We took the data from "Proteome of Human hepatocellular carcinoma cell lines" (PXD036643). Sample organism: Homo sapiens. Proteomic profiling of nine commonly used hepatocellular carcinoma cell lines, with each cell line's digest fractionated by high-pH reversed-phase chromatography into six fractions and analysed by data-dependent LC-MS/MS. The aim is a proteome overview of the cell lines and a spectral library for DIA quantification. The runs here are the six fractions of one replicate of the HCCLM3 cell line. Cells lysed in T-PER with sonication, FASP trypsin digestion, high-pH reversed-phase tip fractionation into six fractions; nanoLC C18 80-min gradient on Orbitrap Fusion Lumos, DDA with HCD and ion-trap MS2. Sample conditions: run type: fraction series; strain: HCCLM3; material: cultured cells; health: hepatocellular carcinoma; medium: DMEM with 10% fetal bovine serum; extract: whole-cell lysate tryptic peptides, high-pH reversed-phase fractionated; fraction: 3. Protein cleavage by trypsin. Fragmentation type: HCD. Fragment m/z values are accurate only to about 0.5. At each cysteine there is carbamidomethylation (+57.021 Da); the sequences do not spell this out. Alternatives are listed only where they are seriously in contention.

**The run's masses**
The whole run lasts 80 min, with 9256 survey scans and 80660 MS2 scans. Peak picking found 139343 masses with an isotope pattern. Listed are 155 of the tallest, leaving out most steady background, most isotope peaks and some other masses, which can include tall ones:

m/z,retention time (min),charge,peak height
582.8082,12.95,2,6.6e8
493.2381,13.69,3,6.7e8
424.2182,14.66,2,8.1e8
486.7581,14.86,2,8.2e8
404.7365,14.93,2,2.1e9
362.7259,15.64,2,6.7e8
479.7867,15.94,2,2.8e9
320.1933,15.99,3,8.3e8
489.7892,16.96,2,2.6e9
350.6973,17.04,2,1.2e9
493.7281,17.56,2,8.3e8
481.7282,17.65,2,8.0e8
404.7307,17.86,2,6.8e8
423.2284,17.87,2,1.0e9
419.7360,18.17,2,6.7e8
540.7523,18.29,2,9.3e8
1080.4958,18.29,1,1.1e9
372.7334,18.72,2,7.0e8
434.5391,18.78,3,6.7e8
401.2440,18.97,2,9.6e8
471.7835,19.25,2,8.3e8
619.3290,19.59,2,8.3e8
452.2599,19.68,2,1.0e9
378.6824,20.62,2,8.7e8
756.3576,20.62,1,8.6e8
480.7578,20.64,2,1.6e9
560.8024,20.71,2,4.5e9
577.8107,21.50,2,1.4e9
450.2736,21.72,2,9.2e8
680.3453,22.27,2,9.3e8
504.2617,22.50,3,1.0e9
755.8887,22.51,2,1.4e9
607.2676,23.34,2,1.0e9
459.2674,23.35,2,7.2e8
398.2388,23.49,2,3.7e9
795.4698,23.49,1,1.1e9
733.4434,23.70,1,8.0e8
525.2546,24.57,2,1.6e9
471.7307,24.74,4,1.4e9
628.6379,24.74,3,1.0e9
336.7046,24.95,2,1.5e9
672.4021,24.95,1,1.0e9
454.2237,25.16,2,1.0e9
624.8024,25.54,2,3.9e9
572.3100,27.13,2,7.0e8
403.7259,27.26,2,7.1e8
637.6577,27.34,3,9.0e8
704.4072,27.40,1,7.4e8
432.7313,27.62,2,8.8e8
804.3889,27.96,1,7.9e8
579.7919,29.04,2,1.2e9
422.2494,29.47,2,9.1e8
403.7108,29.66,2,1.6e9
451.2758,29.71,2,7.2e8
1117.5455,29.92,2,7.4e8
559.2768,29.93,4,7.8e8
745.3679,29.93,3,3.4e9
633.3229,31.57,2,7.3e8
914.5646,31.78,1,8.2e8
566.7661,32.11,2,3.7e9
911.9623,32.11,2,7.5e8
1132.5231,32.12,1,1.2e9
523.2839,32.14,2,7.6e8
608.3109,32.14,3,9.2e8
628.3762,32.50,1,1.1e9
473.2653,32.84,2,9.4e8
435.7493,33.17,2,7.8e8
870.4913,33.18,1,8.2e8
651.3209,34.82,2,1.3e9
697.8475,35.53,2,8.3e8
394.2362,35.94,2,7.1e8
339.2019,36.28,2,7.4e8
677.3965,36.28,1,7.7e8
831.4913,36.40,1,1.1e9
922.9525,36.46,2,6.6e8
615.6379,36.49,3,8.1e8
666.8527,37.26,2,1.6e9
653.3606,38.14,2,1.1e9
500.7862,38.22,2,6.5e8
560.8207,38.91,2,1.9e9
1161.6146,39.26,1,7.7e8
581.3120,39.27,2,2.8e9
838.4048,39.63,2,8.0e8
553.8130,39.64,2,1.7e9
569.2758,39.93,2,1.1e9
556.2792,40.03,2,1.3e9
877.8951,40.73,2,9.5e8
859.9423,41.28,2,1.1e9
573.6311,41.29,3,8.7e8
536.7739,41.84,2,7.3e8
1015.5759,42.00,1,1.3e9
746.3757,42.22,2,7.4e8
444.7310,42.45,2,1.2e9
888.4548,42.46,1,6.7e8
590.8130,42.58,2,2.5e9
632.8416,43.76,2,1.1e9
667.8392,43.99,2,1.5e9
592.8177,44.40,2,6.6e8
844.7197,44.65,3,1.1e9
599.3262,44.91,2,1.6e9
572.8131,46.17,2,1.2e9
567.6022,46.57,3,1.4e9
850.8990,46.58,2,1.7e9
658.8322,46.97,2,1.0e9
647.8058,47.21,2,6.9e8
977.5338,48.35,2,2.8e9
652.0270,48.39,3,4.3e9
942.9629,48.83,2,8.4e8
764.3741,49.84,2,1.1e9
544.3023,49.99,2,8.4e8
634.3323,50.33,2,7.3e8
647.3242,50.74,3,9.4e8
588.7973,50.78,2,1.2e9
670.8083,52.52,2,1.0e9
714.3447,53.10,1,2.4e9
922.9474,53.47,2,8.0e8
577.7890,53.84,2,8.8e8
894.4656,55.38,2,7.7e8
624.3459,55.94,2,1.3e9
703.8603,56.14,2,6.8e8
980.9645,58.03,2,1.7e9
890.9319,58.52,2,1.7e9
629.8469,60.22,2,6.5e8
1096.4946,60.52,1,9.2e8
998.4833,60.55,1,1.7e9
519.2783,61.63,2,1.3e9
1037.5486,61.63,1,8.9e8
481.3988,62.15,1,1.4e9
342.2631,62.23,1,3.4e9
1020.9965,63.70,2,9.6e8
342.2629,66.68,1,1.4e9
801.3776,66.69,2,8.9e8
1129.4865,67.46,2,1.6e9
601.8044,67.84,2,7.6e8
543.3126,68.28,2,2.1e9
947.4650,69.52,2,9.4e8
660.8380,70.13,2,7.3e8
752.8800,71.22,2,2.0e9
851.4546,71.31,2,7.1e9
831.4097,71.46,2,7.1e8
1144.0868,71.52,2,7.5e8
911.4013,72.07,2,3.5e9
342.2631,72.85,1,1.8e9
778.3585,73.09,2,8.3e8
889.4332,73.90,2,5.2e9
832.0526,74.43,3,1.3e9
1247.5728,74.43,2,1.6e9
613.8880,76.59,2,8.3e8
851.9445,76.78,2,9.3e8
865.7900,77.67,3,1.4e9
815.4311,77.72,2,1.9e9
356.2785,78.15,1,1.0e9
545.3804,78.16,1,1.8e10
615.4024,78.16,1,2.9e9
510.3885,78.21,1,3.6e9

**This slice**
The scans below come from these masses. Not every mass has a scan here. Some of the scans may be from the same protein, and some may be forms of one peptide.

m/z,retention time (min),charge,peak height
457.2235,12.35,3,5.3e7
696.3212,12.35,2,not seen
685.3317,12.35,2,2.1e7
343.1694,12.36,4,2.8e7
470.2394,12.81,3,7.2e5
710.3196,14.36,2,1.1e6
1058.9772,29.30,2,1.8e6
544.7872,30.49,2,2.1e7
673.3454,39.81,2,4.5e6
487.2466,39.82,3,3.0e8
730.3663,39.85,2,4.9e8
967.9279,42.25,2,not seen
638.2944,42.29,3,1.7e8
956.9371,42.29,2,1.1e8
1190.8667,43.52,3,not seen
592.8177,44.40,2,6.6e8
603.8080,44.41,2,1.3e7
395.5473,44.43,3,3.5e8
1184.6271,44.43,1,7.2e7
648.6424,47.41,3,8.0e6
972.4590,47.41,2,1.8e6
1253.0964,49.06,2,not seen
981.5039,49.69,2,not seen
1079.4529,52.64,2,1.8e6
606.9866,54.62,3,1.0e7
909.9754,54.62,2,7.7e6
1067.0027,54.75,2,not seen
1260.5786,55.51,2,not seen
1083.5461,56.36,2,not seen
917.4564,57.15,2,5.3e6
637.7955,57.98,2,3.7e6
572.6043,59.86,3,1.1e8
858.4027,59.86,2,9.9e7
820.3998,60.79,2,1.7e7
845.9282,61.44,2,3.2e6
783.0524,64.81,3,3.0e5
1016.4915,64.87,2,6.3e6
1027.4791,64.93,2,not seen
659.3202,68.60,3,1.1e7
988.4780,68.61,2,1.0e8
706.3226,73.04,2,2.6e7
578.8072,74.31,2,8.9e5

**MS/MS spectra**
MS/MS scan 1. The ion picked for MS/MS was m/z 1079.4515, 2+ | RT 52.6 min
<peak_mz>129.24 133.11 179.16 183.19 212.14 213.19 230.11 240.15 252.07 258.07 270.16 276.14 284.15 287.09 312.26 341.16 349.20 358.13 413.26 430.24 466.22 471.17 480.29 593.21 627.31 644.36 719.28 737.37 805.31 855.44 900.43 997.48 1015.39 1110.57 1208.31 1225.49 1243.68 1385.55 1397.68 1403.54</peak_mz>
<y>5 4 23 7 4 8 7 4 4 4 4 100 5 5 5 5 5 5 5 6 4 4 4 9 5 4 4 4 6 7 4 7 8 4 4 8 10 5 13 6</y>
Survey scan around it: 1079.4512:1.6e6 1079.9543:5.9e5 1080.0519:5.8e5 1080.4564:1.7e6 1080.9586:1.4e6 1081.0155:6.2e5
Ion assignments: 179.16 y1 +C; 276.14 y2 +P; 900.43 b7; 1015.39 b8 +D; 1243.68 b10 +LD; 1403.54 b11 +C; 240.15 b2-H2O; 719.28 b6-H2O; 997.48 b8-H2O; 1110.57 b9-H2O; 1225.49 b10-H2O; 1385.55 b11-H2O; 230.11 a2
Proposed peptide: EQMPNHYDLDCPTAPIPC
Chance of being right: 90%
Other possibilities: none close
Source protein: TNF receptor-associated factor 6 (TRAF6, Q9Y4K3)

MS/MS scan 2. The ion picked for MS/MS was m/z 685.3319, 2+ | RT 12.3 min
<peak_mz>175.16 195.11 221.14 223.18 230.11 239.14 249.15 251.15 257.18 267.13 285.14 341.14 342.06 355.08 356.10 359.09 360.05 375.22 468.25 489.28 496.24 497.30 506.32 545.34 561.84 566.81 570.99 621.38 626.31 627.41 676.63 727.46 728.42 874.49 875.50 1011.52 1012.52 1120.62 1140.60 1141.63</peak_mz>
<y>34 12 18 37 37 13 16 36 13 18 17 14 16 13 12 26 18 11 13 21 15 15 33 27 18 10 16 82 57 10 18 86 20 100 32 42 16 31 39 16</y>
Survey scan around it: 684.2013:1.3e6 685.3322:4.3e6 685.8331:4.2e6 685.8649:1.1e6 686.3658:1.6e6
Ion assignments: 175.16 y1 +R; 375.22 y3 +TV; 489.28 y4 +N; 626.31 y5 +H; 727.46 y6 +T; 874.49 y7 +F; 1011.52 y8 +H; 506.32 y8++; 1140.60 y9 +E; 570.99 y9++; 230.11 b2 +TQ; 359.09 b3 +E; 496.24 b4 +H; 257.18 y2-NH3; 561.84 y9-H2O++; 341.14 b3-H2O; 342.06 b3-NH3; 468.25 a4; 676.63 parent-H2O++; 627.41 y5 M+1; 728.42 y6 M+1; 875.50 y7 M+1; 1012.52 y8 M+1; 1141.63 y9 M+1
Proposed peptide: TQEHFTHNTVR
Chance of being right: 99%
Other possibilities: none close
Source protein: Protein phosphatase 3 catalytic subunit alpha (PPP3CA, Q08209)

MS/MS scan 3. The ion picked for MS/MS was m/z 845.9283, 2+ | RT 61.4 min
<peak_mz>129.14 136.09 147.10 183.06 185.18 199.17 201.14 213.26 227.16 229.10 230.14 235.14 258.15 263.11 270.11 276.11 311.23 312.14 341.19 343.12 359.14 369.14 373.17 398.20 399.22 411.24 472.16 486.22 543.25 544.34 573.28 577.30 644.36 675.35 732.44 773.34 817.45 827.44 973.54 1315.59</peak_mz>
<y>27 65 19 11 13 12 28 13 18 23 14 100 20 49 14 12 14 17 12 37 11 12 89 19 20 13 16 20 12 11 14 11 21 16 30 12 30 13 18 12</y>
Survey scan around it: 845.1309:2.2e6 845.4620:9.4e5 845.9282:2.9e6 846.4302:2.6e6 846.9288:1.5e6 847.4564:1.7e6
Ion assignments: 147.10 y1 +K; 276.11 y2 +E; 373.17 y3 +P; 486.22 y4 +L; 573.28 y5 +S; 644.36 y6 +A; 773.34 y7 +E; 973.54 y9 +EA; 1315.59 y12 +NDL; 263.11 b2 +YV; 129.14 y1-H2O; 258.15 y2-H2O; 827.44 y8-NH3; 359.14 b3-NH3; 472.16 b4-H2O; 235.14 a2; 577.30 a5
Proposed peptide: YVLNDLEAEASLPEK
Chance of being right: 99%
Other possibilities: none close
Source protein: Nucleolar protein 16 (NOP16, Q9Y3C1)

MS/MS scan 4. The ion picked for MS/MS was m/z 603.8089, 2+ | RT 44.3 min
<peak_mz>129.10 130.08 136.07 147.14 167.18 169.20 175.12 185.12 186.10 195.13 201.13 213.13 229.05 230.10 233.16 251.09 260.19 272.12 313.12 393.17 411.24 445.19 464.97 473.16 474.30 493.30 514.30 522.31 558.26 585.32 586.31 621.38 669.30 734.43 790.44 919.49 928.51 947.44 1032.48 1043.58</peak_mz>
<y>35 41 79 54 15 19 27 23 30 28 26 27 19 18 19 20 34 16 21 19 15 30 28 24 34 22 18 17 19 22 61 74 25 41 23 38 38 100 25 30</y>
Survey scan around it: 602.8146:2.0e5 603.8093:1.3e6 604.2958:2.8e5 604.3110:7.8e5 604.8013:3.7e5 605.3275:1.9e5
Ion assignments: 147.14 y1 +K; 260.19 y2 +I; 411.24 y3 +E[Cation:Na]; 621.38 y5 +PI; 734.43 y6 +L; 928.51 y8 +GH; 464.97 y8++; 1043.58 y9 +D; 522.31 y9++; 473.16 b4; 586.31 b5 +L; 947.44 b8 +PIE[Cation:Na]; 474.30 b8++; 129.10 y1-H2O; 130.08 y1-NH3; 393.17 y3-H2O; 251.09 a2; 445.19 a4; 558.26 a5; 1032.48 a9
Proposed peptide: YDGHLPIEIK with a sodium ion in place of a proton (+21.982 Da); the site is not settled
Chance of being right: 90%
Other possibilities: none close
Source protein: Nicotinamide phosphoribosyltransferase (NAMPT, P43490)

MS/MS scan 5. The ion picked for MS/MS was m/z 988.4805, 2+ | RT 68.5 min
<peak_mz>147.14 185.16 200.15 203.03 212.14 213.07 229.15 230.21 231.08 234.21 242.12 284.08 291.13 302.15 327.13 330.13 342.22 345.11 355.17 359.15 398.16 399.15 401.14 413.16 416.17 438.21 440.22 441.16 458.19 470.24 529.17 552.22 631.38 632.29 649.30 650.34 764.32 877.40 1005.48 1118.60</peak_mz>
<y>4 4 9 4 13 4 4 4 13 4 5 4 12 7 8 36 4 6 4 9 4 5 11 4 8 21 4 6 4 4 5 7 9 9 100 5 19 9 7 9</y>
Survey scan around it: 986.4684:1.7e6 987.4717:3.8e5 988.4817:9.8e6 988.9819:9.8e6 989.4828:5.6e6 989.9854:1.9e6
Ion assignments: 147.14 y1 +K; 234.21 y2 +S; 291.13 y3 +G; 438.21 y4 +F; 552.22 y5 +N; 649.30 y6 +P; 764.32 y7 +D; 877.40 y8 +I; 1005.48 y9 +Q; 1118.60 y10 +L; 231.08 b2 +DD; 330.13 b3 +V; 401.14 b4 +A; 529.17 b5 +Q; 631.38 y6-H2O; 632.29 y6-NH3; 203.03 a2; 302.15 a3; 650.34 y6 M+1
Proposed peptide: DDVAQTDLLQIDPNFGSK
Chance of being right: 99%
Other possibilities: none close
Source protein: Amino acid transporter heavy chain SLC3A2 (SLC3A2, P08195)

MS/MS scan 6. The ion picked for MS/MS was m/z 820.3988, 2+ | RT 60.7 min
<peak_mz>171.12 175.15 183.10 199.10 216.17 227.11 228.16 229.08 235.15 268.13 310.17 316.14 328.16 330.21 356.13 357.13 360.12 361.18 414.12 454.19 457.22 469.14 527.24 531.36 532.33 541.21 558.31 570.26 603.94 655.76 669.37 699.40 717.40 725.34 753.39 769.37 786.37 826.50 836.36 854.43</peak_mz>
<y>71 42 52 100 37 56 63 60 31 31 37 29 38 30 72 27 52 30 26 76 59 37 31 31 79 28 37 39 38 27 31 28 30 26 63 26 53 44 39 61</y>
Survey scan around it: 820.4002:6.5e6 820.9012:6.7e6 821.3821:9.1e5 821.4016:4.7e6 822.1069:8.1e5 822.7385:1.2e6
Ion assignments: 786.37 y8; 199.10 b2 +TP; 328.16 b3 +E; 457.22 b4 +E; 570.26 b5 +L; 717.40 b6 +F; 854.43 b7 +H; 228.16 y2-H2O; 316.14 y3-NH3; 769.37 y8-NH3; 310.17 b3-H2O; 699.40 b6-H2O; 836.36 b7-H2O; 171.12 a2
Proposed peptide: TPEELFHPLGADSQV
Chance of being right: 98%
Other possibilities: none close
Source protein: Solute carrier family 2, facilitated glucose transporter member 1 (SLC2A1, P11166)

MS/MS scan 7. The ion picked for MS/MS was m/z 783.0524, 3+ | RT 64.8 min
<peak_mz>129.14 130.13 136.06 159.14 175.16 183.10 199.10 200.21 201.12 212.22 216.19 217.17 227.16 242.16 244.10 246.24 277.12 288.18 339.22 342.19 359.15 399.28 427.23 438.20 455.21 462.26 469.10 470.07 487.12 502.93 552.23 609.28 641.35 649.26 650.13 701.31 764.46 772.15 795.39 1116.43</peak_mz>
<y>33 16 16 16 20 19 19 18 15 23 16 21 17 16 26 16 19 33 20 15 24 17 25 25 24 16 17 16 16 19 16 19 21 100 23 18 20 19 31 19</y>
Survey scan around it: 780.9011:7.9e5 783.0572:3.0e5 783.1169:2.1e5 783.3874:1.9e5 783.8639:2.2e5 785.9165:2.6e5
Compared with scan 5, this peptide measures about 371.19 Da heavier. The peaks in common include that scan's y4, y5, y6 and y7. Shifted by that mass: scan 5's b3 to 701.31 (b6 here).
Ion assignments: 438.20 y4; 552.23 y5 +N; 649.26 y6 +P; 764.46 y7 +D; 244.10 b2 +N[Deamidated]Q; 487.12 b4 +KD; 701.31 b6 +DV; 1116.43 b10; 129.14 y1-H2O; 469.10 b4-H2O; 216.19 y2-H2O or a2; 650.13 y6 M+1
Proposed peptide: N[Deamidated]QKDDVAQTDLLQIDPNFGSK
Chance of being right: 85%
Other possibilities: NQ[Deamidated]KDDVAQTDLLQIDPNFGSK (prob. 10%)
The fragments leave the site open.
Source protein: Amino acid transporter heavy chain SLC3A2 (SLC3A2, P08195)

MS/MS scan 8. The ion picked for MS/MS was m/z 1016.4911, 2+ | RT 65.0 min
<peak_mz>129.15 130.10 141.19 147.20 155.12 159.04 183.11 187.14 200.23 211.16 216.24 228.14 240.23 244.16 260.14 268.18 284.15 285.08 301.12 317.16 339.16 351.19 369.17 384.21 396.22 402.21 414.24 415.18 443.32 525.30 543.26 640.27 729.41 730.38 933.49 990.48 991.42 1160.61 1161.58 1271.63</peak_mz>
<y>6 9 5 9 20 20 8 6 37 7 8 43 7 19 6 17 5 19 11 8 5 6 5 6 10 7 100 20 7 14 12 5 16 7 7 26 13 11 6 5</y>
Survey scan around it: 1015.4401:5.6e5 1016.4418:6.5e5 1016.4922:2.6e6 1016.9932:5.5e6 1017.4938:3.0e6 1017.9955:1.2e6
Ion assignments: 147.20 y1 +K; 260.14 y2 +I; 317.16 y3 +G; 414.24 y4 +P; 543.26 y5 +E; 729.41 y7 +GE; 933.49 y9 +GF; 990.48 y10 +G; 1160.61 y12 +GI; 228.14 b2 +NI; 285.08 b3 +G; 129.15 y1-H2O; 130.10 y1-NH3; 396.22 y4-H2O; 525.30 y5-H2O; 1271.63 y13-NH3; 211.16 b2-NH3; 268.18 b3-NH3; 200.23 a2; 443.32 a4; 159.04 imm(W); 415.18 y4 M+1; 730.38 y7 M+1; 991.42 y10 M+1; 1161.58 y12 M+1
Proposed peptide: NIGWGTDQGIGGFGEEPGIK
Chance of being right: 99%
Other possibilities: none close
Source protein: Immediate early response 3-interacting protein 1 (IER3IP1, Q9Y5U9)

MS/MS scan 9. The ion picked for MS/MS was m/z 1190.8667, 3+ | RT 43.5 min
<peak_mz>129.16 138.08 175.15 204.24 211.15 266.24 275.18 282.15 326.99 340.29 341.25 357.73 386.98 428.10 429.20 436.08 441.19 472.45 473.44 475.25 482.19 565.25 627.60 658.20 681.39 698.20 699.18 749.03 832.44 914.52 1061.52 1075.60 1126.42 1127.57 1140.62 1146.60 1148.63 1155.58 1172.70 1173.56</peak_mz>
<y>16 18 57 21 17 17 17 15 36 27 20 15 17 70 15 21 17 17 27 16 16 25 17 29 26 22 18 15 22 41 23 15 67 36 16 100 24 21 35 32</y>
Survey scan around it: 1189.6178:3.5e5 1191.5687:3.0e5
Ion assignments: 204.24 y2 +GK; 275.18 y3 +A; 138.08 y3++; 475.25 y5 +VT; 1061.52 y11; 482.19 b4; 1140.62 b20++; 129.16 y1-H2O; 326.99 b3-H2O; 565.25 b5-H2O; 1148.63 b11-NH3
Proposed peptide: ESQHTVEPLGSSPCCHQMDVQTDSPSLSVTAGK at M+1
Chance of being right: 90%
Other possibilities: none close
Source protein: Consortin (CNST, Q6PJW8)

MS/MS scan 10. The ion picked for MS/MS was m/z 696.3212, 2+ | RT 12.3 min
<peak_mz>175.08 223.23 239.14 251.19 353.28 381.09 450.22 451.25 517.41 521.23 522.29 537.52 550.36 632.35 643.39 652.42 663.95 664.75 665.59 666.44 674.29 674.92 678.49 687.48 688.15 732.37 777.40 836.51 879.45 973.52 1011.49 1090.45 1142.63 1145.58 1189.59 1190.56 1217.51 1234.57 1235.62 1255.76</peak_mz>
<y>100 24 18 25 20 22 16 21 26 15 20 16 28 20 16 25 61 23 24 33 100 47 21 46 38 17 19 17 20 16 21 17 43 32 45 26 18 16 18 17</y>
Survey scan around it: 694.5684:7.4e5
Ion assignments: none
Proposed peptide: unknown

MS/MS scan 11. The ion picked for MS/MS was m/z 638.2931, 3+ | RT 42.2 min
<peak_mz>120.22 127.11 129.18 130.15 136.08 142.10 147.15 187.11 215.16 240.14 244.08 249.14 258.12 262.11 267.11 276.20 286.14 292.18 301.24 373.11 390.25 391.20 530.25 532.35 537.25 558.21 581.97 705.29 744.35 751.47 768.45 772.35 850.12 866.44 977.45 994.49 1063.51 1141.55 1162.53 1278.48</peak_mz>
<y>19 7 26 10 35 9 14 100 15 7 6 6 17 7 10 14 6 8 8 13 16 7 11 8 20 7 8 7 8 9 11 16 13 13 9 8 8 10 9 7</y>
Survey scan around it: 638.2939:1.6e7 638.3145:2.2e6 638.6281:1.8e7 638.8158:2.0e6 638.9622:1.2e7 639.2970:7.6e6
Ion assignments: 147.15 y1 +K; 276.20 y2 +E; 390.25 y3 +N; 537.25 y4 +F; 751.47 y6 +DV; 866.44 y7 +D; 994.49 y8 +Q; 1141.55 y9 +F; 1278.48 y10 +H; 768.45 y12++ +KE; 850.12 y13++ +Y; 215.16 b2 +DV; 772.35 b6; 1162.53 b9 +FQD; 581.97 b9++; 129.18 y1-H2O; 258.12 y2-H2O; 373.11 y3-NH3; 977.45 y8-NH3; 187.11 a2; 744.35 a6; 120.22 imm(F); 136.08 imm(Y)
Proposed peptide: DVYKEHFQDDVFNEK
Chance of being right: 99%
Other possibilities: none close
Source protein: Nicotinamide phosphoribosyltransferase (NAMPT, P43490)

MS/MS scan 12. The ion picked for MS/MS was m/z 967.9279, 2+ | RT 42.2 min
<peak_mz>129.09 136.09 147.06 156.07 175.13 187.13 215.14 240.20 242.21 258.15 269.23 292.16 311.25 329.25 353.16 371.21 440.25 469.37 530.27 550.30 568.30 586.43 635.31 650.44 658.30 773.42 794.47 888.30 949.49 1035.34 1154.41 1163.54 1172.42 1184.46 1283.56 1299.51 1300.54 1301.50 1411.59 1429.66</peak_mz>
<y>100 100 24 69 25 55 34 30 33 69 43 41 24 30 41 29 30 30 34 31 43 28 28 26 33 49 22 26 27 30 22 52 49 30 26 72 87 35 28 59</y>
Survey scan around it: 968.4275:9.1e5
Against scan 11, this peptide measures about 21.98 Da heavier. Recurring here: scan 11's b2 and y1. Shifted by that mass: scan 11's y6 to 773.42, y7 to 888.30, y9 to 1163.54, y10 to 1300.54.
Ion assignments: 147.06 y1 +K; 773.42 y6; 888.30 y7 +D; 1163.54 y9 +FQ; 1300.54 y10 +H; 1429.66 y11 +E; 215.14 b2 +DV; 635.31 b5 +YKE; 1299.51 b10; 650.44 b10++; 129.09 y1-H2O; 258.15 y2-H2O; 1283.56 y10-NH3; 1411.59 y11-H2O; 187.13 a2; 136.09 imm(Y); 1301.50 y10 M+1
Proposed peptide: DVYKEHFQDDVFNEK, carrying a sodium ion in place of a proton (+21.982 Da) at an undetermined site
Chance of being right: 90%
Other possibilities: none close
Source protein: Nicotinamide phosphoribosyltransferase (NAMPT, P43490)

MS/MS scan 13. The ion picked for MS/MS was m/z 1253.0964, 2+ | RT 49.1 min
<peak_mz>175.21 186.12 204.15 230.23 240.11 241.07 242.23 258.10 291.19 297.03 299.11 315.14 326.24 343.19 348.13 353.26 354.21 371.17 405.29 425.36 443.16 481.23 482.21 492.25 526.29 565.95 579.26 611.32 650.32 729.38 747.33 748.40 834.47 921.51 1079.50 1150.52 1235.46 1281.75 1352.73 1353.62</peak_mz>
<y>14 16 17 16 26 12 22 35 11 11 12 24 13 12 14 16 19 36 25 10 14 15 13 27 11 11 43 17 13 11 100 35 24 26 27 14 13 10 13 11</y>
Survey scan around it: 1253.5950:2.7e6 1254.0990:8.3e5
Ion assignments: 204.15 y2 +GK; 291.19 y3 +S; 348.13 y4 +G; 405.29 y5 +G; 492.25 y6 +S; 579.26 y7 +S; 650.32 y8 +A; 747.33 y9 +P; 834.47 y10 +S; 921.51 y11 +S; 1079.50 y13 +SA; 1150.52 y14 +A; 1352.73 y16 +AM; 258.10 b2 +QE; 371.17 b3 +I; 186.12 y2-H2O; 729.38 y9-H2O; 240.11 b2-H2O; 353.26 b3-H2O; 354.21 b3-NH3; 481.23 b4-H2O; 611.32 b5-NH3; 230.23 a2; 343.19 a3; 748.40 y9 M+1; 1353.62 y16 M+1
Proposed peptide: QEIQEGQINIAMASASSPASSGGSGK
Chance of being right: 99%
Other possibilities: none close
Source protein: BRCA1-associated protein (BRAP, Q7Z569)

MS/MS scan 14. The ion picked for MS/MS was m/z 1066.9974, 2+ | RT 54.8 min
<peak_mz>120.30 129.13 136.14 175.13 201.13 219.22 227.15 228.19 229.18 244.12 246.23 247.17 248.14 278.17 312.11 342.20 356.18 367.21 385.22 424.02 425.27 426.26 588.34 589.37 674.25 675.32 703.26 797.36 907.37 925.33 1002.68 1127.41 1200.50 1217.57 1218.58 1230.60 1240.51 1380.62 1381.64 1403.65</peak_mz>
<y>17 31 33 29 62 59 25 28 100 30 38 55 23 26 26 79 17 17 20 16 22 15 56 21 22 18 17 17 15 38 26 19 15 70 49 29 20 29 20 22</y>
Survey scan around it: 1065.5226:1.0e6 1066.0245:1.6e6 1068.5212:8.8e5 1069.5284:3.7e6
Ion assignments: 248.14 y2 +TK; 385.22 y3 +H; 1127.41 y11; 1240.51 y12 +L; 1403.65 y13 +Y; 229.18 b2 +DL; 342.20 b3 +L; 1230.60 b11; 129.13 y1-H2O; 367.21 y3-H2O; 201.13 a2; 136.14 imm(Y)
Proposed peptide: DLLLTSSYLSDSGSTGEHTK, carrying a sodium ion in place of a proton (+21.982 Da) at an undetermined site
Chance of being right: 40%
Other possibilities: none of these (prob. 60%)
Source protein: Amino acid transporter heavy chain SLC3A2 (SLC3A2, P08195), if the peptide is right

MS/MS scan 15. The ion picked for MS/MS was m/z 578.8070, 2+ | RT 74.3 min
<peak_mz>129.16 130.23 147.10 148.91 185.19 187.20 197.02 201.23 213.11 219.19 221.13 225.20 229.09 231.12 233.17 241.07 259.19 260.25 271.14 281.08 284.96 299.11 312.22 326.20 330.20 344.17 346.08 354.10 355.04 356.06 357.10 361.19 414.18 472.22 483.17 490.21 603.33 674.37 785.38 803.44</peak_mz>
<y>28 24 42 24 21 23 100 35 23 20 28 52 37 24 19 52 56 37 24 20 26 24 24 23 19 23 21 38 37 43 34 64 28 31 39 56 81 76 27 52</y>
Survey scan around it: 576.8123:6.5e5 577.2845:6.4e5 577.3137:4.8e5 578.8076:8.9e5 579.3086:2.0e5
Ion assignments: 147.10 y1 +K; 361.19 y3 +TL; 490.21 y4 +E; 603.33 y5 +L; 674.37 y6 +A; 803.44 y7 +E; 225.20 b2 +[Gln->pyro-Glu]-QL; 354.10 b3 +E; 483.17 b4 +E; 129.16 y1-H2O; 344.17 y3-NH3; 785.38 y7-H2O; 197.02 a2; 326.20 a3
Proposed peptide: [Gln->pyro-Glu]-QLEEALETLK
Chance of being right: 99%
Other possibilities: none close
Source protein: Protein bicaudal D homolog 2 (BICD2, Q8TD16) (or a close relative)

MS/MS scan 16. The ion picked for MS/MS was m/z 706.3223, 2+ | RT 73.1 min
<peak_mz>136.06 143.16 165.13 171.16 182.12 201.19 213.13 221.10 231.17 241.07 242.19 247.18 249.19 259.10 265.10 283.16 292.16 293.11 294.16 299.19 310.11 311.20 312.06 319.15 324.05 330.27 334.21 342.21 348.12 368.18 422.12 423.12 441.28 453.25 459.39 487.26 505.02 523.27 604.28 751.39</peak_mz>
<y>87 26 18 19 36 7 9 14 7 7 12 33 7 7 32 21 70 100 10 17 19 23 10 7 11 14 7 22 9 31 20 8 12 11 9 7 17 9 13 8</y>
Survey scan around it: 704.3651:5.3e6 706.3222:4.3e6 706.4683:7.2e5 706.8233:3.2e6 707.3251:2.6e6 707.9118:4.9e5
Ion assignments: 182.12 y1 +Y; 310.11 y2 +Q; 293.11 b2 +YE; 422.12 b3 +E; 523.27 b4 +T; 292.16 y2-H2O; 505.02 b4-H2O; 604.28 b5-H2O; 751.39 b6-H2O; 265.10 a2
Proposed peptide: YEETVFYGLQY
Chance of being right: 99%
Other possibilities: none close
Source protein: Nicotinamide phosphoribosyltransferase (NAMPT, P43490)

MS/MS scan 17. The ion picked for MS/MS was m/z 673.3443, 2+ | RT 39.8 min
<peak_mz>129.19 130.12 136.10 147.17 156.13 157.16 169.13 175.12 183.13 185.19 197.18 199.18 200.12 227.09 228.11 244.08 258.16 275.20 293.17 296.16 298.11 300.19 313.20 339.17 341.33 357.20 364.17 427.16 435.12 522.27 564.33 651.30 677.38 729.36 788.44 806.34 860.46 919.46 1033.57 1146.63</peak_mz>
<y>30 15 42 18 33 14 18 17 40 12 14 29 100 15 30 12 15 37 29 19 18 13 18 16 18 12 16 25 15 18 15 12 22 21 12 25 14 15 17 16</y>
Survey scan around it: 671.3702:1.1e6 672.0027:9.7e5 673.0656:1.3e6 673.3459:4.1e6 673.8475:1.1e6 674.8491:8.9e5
Ion assignments: 156.13 y1 +H; 293.17 y2 +H; 364.17 y3 +A; 435.12 y4 +A; 564.33 y5 +E; 677.38 y6 +L; 339.17 y6++; 806.34 y7 +E; 919.46 y8 +I; 1033.57 y9 +N; 1146.63 y10 +L; 200.12 b2 +AQ; 313.20 b3 +L; 427.16 b4 +N; 275.20 y2-H2O; 788.44 y7-H2O; 183.13 b2-NH3; 296.16 b3-NH3; 522.27 b5-H2O; 651.30 b6-H2O
Proposed peptide: AQLNIELEAAHH
Chance of being right: 99%
Other possibilities: none close
Source protein: Nicotinamide phosphoribosyltransferase (NAMPT, P43490)

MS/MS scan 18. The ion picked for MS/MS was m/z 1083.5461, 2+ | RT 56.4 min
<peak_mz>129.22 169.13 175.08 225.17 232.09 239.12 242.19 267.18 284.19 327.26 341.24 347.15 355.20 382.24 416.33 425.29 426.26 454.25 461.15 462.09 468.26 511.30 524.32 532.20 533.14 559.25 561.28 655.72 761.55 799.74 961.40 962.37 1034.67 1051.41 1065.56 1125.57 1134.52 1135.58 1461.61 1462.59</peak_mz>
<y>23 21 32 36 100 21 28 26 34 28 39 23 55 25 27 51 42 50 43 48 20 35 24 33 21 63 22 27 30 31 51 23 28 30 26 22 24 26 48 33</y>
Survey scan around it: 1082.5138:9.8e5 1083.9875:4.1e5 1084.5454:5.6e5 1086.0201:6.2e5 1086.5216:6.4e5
Ion assignments: 175.08 y1 +R; 232.09 y2 +G; 347.15 y3 +D; 559.25 y5 +LV; 961.40 y9; 1461.61 y14; 799.74 y15++ +H; 284.19 b3 +LGI; 355.20 b4 +A; 454.25 b5 +V; 761.55 b8 +IHG; 267.18 b3-NH3; 327.26 a4; 962.37 y9 M+1; 1462.59 y14 M+1
Proposed peptide: LGIAVIHGEAQDAESDLVDGR at M+1
Chance of being right: 99%
Other possibilities: none close
Source protein: Phosphoribosyl pyrophosphate synthase-associated protein 2 (PRPSAP2, O60256)

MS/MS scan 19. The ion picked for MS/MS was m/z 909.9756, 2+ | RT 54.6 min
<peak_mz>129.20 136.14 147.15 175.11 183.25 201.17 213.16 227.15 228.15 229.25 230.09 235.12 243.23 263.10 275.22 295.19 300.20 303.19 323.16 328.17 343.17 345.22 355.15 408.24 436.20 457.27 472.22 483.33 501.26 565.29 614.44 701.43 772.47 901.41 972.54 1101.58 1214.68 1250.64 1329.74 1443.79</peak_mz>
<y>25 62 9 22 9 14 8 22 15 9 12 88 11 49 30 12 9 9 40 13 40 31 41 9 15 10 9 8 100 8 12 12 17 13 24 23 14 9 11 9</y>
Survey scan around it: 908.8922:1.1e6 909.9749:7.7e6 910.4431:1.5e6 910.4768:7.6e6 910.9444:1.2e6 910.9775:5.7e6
Compared with scan 3, this peptide measures about 128.09 Da heavier. The peaks in common include that scan's b2 and y1. Shifted by that mass: that scan's y3 to 501.26 (y4 here), y4 to 614.44 (y5 here), y5 to 701.43 (y6 here), y6 to 772.47 (y7 here), y9 to 1101.58 (y10 here).
Ion assignments: 147.15 y1 +K; 275.22 y2 +K; 501.26 y4 +PE; 614.44 y5 +L; 701.43 y6 +S; 772.47 y7 +A; 972.54 y9 +AE; 1101.58 y10 +E; 1214.68 y11 +L; 1329.74 y12 +D; 1443.79 y13 +N; 263.10 b2 +YV; 129.20 y1-H2O; 483.33 y4-H2O; 472.22 b4-H2O; 235.12 a2
Proposed peptide: YVLNDLEAEASLPEKK
Chance of being right: 99%
Other possibilities: none close
Source protein: Nucleolar protein 16 (NOP16, Q9Y3C1)

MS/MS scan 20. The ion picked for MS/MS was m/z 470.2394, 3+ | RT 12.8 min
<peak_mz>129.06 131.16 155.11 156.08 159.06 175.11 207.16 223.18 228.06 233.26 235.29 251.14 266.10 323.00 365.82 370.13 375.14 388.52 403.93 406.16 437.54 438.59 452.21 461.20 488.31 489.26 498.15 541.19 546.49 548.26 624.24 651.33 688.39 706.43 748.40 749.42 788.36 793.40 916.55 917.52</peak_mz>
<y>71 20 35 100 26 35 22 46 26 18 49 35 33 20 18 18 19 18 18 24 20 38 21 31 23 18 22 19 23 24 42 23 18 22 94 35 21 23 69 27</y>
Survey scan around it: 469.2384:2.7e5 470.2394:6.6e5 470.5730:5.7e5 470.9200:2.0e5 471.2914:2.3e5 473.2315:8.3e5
Ion assignments: 156.08 y1 +H; 370.13 y3 +TL; 498.15 y8++; 159.06 b2 +TG; 452.21 b9++; 251.14 y2-H2O; 228.06 b3-H2O; 131.16 a2
Proposed peptide: TGSAPHLTHHTLH
Chance of being right: 99%
Other possibilities: none close
Source protein: Queuine tRNA-ribosyltransferase accessory subunit 2 (QTRT2, Q9H974)

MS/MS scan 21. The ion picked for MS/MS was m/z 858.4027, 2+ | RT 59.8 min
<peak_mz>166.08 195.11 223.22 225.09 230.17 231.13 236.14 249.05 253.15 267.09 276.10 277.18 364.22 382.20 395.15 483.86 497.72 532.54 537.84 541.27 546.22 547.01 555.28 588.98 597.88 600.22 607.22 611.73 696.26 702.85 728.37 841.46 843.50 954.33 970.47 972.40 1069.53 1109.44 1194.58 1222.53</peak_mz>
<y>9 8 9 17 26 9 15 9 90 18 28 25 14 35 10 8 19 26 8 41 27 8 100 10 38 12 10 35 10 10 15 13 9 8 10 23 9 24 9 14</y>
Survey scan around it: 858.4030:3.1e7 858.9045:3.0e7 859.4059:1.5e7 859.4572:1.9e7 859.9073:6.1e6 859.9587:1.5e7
Ion assignments: 166.08 y1 +F; 395.15 y3 +TQ; 253.15 b2 +DH; 382.20 b3 +E; 696.26 b6 +KDA; 843.50 b7 +F; 972.40 b8 +E; 1109.44 b9 +H; 555.28 b9++; 1222.53 b10 +I; 611.73 b10++; 276.10 y2-H2O; 607.22 b5-H2O; 954.33 b8-H2O; 225.09 a2; 1194.58 a10; 546.22 y9++ or b9-H2O++
Proposed peptide: DHEKDAFEHIVTQF
Chance of being right: 99%
Other possibilities: none close
Source protein: Nicotinamide phosphoribosyltransferase (NAMPT, P43490)

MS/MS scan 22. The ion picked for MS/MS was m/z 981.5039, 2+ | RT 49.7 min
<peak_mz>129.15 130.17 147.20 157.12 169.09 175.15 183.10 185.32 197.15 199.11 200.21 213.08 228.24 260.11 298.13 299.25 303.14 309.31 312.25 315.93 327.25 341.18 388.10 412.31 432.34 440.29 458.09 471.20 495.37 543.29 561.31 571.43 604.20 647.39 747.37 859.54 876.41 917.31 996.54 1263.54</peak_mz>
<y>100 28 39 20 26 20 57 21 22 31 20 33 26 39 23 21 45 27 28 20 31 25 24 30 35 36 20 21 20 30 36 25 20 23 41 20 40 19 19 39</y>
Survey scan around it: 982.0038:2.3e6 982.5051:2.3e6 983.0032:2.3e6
Ion assignments: 147.20 y1 +K; 303.14 y3 +GV; 432.34 y4 +E; 561.31 y5 +E; 747.37 y7 +SV; 876.41 y8 +E; 495.37 y9++ +I; 1263.54 y11 +CN; 228.24 b2 +KV; 327.25 b3 +V; 440.29 b4 +L; 571.43 b5 +M; 859.54 b7 +QC; 129.15 y1-H2O; 309.31 b3-H2O; 412.31 a4
Proposed peptide: KVVLMQCNIESVEEGVK
Chance of being right: 99%
Other possibilities: none close
Source protein: Nuclear receptor-binding protein (NRBP1, Q9UHY1)

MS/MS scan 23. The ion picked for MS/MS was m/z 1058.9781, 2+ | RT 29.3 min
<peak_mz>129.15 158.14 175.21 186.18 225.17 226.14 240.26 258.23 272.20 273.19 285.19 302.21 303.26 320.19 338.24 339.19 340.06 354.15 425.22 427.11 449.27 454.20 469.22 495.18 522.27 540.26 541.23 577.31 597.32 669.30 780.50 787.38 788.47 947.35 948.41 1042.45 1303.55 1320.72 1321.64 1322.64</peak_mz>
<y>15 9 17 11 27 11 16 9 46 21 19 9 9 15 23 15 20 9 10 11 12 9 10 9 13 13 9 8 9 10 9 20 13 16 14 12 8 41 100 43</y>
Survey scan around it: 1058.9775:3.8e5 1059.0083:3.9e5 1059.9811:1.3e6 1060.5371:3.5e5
Ion assignments: 175.21 y1 +R; 303.26 y2 +Q; 577.31 y4 +CN; 787.38 y6 +PI; 947.35 y7 +C; 1320.72 y10 +PFE; 338.24 b3 +LSH; 425.22 b4 +S; 540.26 b5 +D; 669.30 b6 +E; 158.14 y1-NH3; 285.19 y2-H2O; 1303.55 y10-NH3; 320.19 b3-H2O; 522.27 b5-H2O; 780.50 b7-NH3 or y12-H2O++; 788.47 y6 M+1
Proposed peptide: LSHSDEKPFECPICNQR
Chance of being right: 99%
Other possibilities: none close
Source protein: Vascular endothelial zinc finger 1 (VEZF1, Q14119)

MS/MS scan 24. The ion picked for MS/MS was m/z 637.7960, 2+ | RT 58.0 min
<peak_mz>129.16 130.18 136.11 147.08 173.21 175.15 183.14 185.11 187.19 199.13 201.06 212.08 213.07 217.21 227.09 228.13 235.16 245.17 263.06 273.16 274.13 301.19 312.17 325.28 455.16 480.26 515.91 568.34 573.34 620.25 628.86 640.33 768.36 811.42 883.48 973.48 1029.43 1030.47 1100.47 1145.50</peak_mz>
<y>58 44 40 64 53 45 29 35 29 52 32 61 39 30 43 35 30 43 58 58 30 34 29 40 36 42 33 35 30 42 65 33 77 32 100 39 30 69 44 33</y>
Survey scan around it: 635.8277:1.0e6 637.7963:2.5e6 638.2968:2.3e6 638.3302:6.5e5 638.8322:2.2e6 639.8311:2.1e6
Ion assignments: none
Proposed peptide: not identified

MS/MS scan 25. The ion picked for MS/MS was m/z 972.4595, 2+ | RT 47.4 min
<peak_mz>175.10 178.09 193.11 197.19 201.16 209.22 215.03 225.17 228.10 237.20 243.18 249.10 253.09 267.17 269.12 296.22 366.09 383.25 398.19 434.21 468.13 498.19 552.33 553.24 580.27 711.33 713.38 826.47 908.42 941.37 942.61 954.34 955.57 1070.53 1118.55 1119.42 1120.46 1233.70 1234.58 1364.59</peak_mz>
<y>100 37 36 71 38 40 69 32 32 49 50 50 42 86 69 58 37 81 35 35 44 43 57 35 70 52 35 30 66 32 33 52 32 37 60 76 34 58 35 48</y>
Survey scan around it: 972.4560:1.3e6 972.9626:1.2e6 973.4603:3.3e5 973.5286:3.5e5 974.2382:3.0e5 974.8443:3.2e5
Ion assignments: 383.25 y3 +HVK; 498.19 y4 +D; 713.38 y6 +SQ; 826.47 y7 +I; 941.37 y8 +D; 1070.53 y9 +E; 1233.70 y10 +Y; 1364.59 y11 +M; 215.03 b2 +LT; 580.27 b5 +VEH; 711.33 b6 +M; 1118.55 b9 +YED; 228.10 y2-H2O; 197.19 b2-H2O; 296.22 b3-H2O; 552.33 a5; 1234.58 y10 M+1
Proposed peptide: LTVEHMYEDISQDHVK
Chance of being right: 99%
Other possibilities: none close
Source protein: Ubiquitin-like-conjugating enzyme ATG3 (ATG3, Q9NT62)

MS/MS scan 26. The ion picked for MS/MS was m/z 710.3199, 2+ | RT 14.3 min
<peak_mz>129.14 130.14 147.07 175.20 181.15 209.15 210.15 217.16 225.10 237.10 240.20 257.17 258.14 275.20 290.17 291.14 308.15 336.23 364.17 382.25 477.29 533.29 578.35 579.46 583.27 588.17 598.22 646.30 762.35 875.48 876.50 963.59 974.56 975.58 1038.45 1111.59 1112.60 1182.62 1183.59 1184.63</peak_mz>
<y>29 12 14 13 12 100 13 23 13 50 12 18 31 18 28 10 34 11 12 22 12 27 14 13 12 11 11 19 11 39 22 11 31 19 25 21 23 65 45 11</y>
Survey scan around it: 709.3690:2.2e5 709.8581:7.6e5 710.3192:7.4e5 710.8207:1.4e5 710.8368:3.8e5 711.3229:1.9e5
Ion assignments: 147.07 y1 +K; 275.20 y2 +Q; 477.29 y4 +SD; 578.35 y5 +T; 1038.45 y9; 382.25 b3 +MLH; 583.27 b5 +SN; 129.14 y1-H2O; 257.17 y2-H2O; 258.14 y2-NH3; 364.17 b3-H2O; 217.16 a2
Proposed peptide: MLHSNMQTSDQK
Chance of being right: 99%
Other possibilities: none close
Source protein: 3'-5' RNA helicase YTHDC2 (YTHDC2, Q9H6S0)

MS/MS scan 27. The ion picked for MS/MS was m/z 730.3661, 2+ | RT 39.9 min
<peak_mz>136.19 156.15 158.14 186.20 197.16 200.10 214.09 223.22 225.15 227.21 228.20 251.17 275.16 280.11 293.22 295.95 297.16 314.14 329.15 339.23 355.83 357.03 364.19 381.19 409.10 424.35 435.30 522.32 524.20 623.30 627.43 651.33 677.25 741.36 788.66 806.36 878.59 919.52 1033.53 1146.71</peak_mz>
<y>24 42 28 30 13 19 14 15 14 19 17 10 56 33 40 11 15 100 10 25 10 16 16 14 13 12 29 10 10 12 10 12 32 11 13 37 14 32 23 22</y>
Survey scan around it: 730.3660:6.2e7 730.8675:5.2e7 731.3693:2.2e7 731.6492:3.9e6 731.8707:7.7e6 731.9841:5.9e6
Against scan 17, this peptide measures about 114.04 Da heavier. Shared peaks include scan 17's y3, y4, y6, y6++, y7, y8, y9 and y10. Shifted by that mass: that scan's b2 to 314.14 (b3 here).
Ion assignments: 156.15 y1 +H; 293.22 y2 +H; 364.19 y3 +A; 435.30 y4 +A; 677.25 y6 +LE; 339.23 y6++; 806.36 y7 +E; 919.52 y8 +I; 1033.53 y9 +N; 1146.71 y10 +L; 186.20 b2 +NA; 314.14 b3 +Q; 275.16 y2-H2O; 297.16 b3-NH3; 524.20 b5-NH3; 878.59 b8-H2O; 158.14 a2
Proposed peptide: NAQLNIELEAAHH
Chance of being right: 99%
Other possibilities: none close
Source protein: Nicotinamide phosphoribosyltransferase (NAMPT, P43490)

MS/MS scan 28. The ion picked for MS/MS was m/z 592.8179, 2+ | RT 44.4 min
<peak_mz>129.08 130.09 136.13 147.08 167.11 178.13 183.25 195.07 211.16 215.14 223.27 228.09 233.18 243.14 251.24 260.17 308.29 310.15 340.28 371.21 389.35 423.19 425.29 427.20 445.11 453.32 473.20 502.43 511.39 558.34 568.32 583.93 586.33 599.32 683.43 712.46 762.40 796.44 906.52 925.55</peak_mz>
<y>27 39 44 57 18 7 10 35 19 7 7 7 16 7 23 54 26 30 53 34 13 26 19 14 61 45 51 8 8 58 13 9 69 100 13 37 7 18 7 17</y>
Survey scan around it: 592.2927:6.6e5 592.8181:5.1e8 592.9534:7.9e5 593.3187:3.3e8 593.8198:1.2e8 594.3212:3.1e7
Against scan 4, the neutral mass is about 21.98 Da lighter. The peaks in common include scan 4's b4, b5, y1 and y2. Moved by the same mass: that scan's b8 to 925.55, y3 to 389.35, y5 to 599.32, y6 to 712.46, y8 to 906.52.
Ion assignments: 147.08 y1 +K; 260.17 y2 +I; 389.35 y3 +E; 502.43 y4 +I; 599.32 y5 +P; 712.46 y6 +L; 425.29 y7++ +H; 906.52 y8 +G; 511.39 y9++ +D; 473.20 b4; 586.33 b5 +L; 683.43 b6 +P; 796.44 b7 +I; 925.55 b8 +E; 129.08 y1-H2O; 130.09 y1-NH3; 243.14 y2-NH3; 371.21 y3-H2O; 568.32 b5-H2O; 251.24 a2; 583.93 parent-H2O++
Proposed peptide: YDGHLPIEIK
Chance of being right: 99%
Other possibilities: none close
Source protein: Nicotinamide phosphoribosyltransferase (NAMPT, P43490)

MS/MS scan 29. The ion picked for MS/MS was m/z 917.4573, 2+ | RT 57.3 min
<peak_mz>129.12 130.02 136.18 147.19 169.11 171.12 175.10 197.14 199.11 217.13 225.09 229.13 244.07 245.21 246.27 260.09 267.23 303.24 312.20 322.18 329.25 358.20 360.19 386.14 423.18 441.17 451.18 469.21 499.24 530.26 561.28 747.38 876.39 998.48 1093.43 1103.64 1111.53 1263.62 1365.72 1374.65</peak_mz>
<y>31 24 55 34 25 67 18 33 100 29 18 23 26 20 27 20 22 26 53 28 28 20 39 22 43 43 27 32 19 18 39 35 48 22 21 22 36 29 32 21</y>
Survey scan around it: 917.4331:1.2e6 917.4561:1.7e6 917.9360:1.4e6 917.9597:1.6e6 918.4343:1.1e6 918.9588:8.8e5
Relative to scan 22, the neutral mass is about 128.09 Da lighter. Shared peaks include scan 22's y1, y3, y5, y7, y8 and y11. Moved by the same mass: that scan's b3 to 199.11 (b2 here), b4 to 312.20 (b3 here).
Ion assignments: 147.19 y1 +K; 246.27 y2 +V; 303.24 y3 +G; 561.28 y5 +EE; 747.38 y7 +SV; 876.39 y8 +E; 1103.64 y10 +NI; 1263.62 y11 +C; 199.11 b2 +VV; 312.20 b3 +L; 129.12 y1-H2O; 229.13 y2-NH3; 171.12 a2; 1374.65 y12-NH3 or a12
Proposed peptide: VVLMQCNIESVEEGVK
Chance of being right: 99%
Other possibilities: none close
Source protein: Nuclear receptor-binding protein (NRBP1, Q9UHY1)

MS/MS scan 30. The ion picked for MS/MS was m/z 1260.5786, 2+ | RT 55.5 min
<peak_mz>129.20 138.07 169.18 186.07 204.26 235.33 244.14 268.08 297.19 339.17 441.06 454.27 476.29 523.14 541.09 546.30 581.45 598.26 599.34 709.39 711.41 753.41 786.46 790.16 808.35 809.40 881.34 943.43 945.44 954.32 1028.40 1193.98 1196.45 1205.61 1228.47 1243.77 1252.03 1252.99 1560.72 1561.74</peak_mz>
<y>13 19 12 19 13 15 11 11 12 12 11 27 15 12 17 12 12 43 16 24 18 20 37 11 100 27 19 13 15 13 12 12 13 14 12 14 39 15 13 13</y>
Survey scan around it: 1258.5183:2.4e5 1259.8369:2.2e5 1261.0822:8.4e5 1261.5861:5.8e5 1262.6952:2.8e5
Ion assignments: 541.09 y5; 598.26 y6 +G; 711.41 y7 +L; 808.35 y8 +P; 945.44 y9 +H; 1205.61 y11 +LF; 1560.72 y14 +PEE; 1196.45 y23++; 186.07 b2 +QG; 523.14 y5-H2O; 169.18 b2-NH3; 297.19 b4-NH3; 943.43 b10-NH3; 1252.03 parent-H2O++; 599.34 y6 M+1; 809.40 y8 M+1; 1561.74 y14 M+1
Proposed peptide: QGGASQSDKTPEELFHPLGADSQV with a sodium ion in place of a proton (+21.982 Da); the site is not settled
Chance of being right: 40%
Other possibilities: none of these (prob. 60%)
Source protein: Solute carrier family 2, facilitated glucose transporter member 1 (SLC2A1, P11166), if the peptide is right

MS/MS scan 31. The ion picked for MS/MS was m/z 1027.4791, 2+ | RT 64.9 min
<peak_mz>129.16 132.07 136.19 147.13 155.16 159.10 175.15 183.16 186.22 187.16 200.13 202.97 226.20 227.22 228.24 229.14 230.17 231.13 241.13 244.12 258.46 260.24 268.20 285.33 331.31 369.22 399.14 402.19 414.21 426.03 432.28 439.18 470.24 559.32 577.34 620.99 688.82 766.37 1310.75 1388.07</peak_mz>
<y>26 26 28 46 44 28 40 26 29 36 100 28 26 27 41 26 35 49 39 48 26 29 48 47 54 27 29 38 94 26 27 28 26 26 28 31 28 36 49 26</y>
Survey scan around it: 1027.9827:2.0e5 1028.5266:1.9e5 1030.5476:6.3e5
Ion assignments: 147.13 y1 +K; 260.24 y2 +I; 414.21 y4 +PG; 1310.75 y13; 228.24 b2 +NI; 285.33 b3 +G; 129.16 y1-H2O; 268.20 b3-NH3; 200.13 a2; 159.10 imm(W)
Proposed peptide: NIGWGTDQGIGGFGEEPGIK plus a sodium ion in place of a proton (+21.982 Da), site not determined
Chance of being right: 40%
Other possibilities: none of these (prob. 60%)
Source protein: Immediate early response 3-interacting protein 1 (IER3IP1, Q9Y5U9), if the peptide is right

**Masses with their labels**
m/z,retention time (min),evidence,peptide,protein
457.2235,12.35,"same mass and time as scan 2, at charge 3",TQEHFTHNTVR,PPP3CA
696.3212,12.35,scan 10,unknown,-
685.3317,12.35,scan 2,TQEHFTHNTVR,PPP3CA
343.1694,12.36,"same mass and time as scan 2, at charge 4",TQEHFTHNTVR,PPP3CA
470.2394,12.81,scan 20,TGSAPHLTHHTLH,QTRT2
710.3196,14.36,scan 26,MLHSNMQTSDQK,YTHDC2
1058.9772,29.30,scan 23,LSHSDEKPFECPICNQR,VEZF1
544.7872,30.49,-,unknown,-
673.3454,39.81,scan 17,AQLNIELEAAHH,NAMPT
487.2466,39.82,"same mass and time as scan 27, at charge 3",NAQLNIELEAAHH,NAMPT
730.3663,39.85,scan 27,NAQLNIELEAAHH,NAMPT
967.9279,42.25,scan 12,DVYKEHFQDDVFNEK + a sodium ion in place of a proton (+21.982 Da) (site open),NAMPT
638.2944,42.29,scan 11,DVYKEHFQDDVFNEK,NAMPT
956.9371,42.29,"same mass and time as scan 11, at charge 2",DVYKEHFQDDVFNEK,NAMPT
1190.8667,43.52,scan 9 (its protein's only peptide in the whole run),ESQHTVEPLGSSPCCHQMDVQTDSPSLSVTAGK at M+1,CNST (rests on one peptide)
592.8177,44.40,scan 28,YDGHLPIEIK,NAMPT
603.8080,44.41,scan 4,YDGHLPIEIK with a sodium ion in place of a proton (+21.982 Da) (unlocalised),NAMPT
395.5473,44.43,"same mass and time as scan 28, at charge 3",YDGHLPIEIK,NAMPT
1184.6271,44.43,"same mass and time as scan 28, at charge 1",YDGHLPIEIK,NAMPT
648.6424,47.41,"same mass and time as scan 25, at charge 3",LTVEHMYEDISQDHVK,ATG3
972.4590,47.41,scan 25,LTVEHMYEDISQDHVK,ATG3
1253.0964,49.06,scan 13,QEIQEGQINIAMASASSPASSGGSGK,BRAP
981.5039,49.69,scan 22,KVVLMQCNIESVEEGVK,NRBP1
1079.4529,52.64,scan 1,EQMPNHYDLDCPTAPIPC,TRAF6
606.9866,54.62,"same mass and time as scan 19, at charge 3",YVLNDLEAEASLPEKK,NOP16
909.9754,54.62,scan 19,YVLNDLEAEASLPEKK,NOP16
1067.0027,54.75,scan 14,"DLLLTSSYLSDSGSTGEHTK and a sodium ion in place of a proton (+21.982 Da), position not fixed by the fragments (only a guess)","SLC3A2, if the peptide is right"
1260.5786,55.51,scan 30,QGGASQSDKTPEELFHPLGADSQV + a sodium ion in place of a proton (+21.982 Da) (site open) (only a guess),"SLC2A1, if the peptide is right"
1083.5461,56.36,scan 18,LGIAVIHGEAQDAESDLVDGR at M+1,PRPSAP2
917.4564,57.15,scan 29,VVLMQCNIESVEEGVK,NRBP1
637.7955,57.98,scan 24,unknown,-
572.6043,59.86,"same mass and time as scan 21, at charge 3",DHEKDAFEHIVTQF,NAMPT
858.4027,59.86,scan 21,DHEKDAFEHIVTQF,NAMPT
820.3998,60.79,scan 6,TPEELFHPLGADSQV,SLC2A1
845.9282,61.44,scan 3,YVLNDLEAEASLPEK,NOP16
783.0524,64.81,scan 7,N[Deamidated]QKDDVAQTDLLQIDPNFGSK (site uncertain),SLC3A2
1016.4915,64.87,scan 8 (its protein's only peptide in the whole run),NIGWGTDQGIGGFGEEPGIK,IER3IP1 (rests on one peptide)
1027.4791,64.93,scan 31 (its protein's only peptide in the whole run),NIGWGTDQGIGGFGEEPGIK with a sodium ion in place of a proton (+21.982 Da); the site is not settled (only a guess),"IER3IP1, if the peptide is right (rests on one peptide)"
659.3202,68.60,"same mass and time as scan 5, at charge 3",DDVAQTDLLQIDPNFGSK,SLC3A2
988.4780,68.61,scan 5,DDVAQTDLLQIDPNFGSK,SLC3A2
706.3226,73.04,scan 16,YEETVFYGLQY,NAMPT
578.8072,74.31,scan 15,[Gln->pyro-Glu]-QLEEALETLK,BICD2 (or a close relative)

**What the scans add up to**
- Scans 3 and 19: 2 peptides of Nucleolar protein 16 (NOP16, Q9Y3C1). These scans cover residues 92-107 of its 178 residues.
- Scans 4, 11, 12, 16, 17, 21, 27 and 28: 6 peptides of Nicotinamide phosphoribosyltransferase (NAMPT, P43490). These scans cover residues 54-64, 85-99, 108-117, 256-269 and 479-491 of its 491 residues.
- Scans 5 and 7: 2 peptides of Amino acid transporter heavy chain SLC3A2 (SLC3A2, P08195). These scans cover residues 267-287 of its 630 residues. Scan 14 may belong here too.
- Scans 22 and 29: 2 peptides of Nuclear receptor-binding protein (NRBP1, Q9UHY1). These scans cover residues 443-459 of its 535 residues.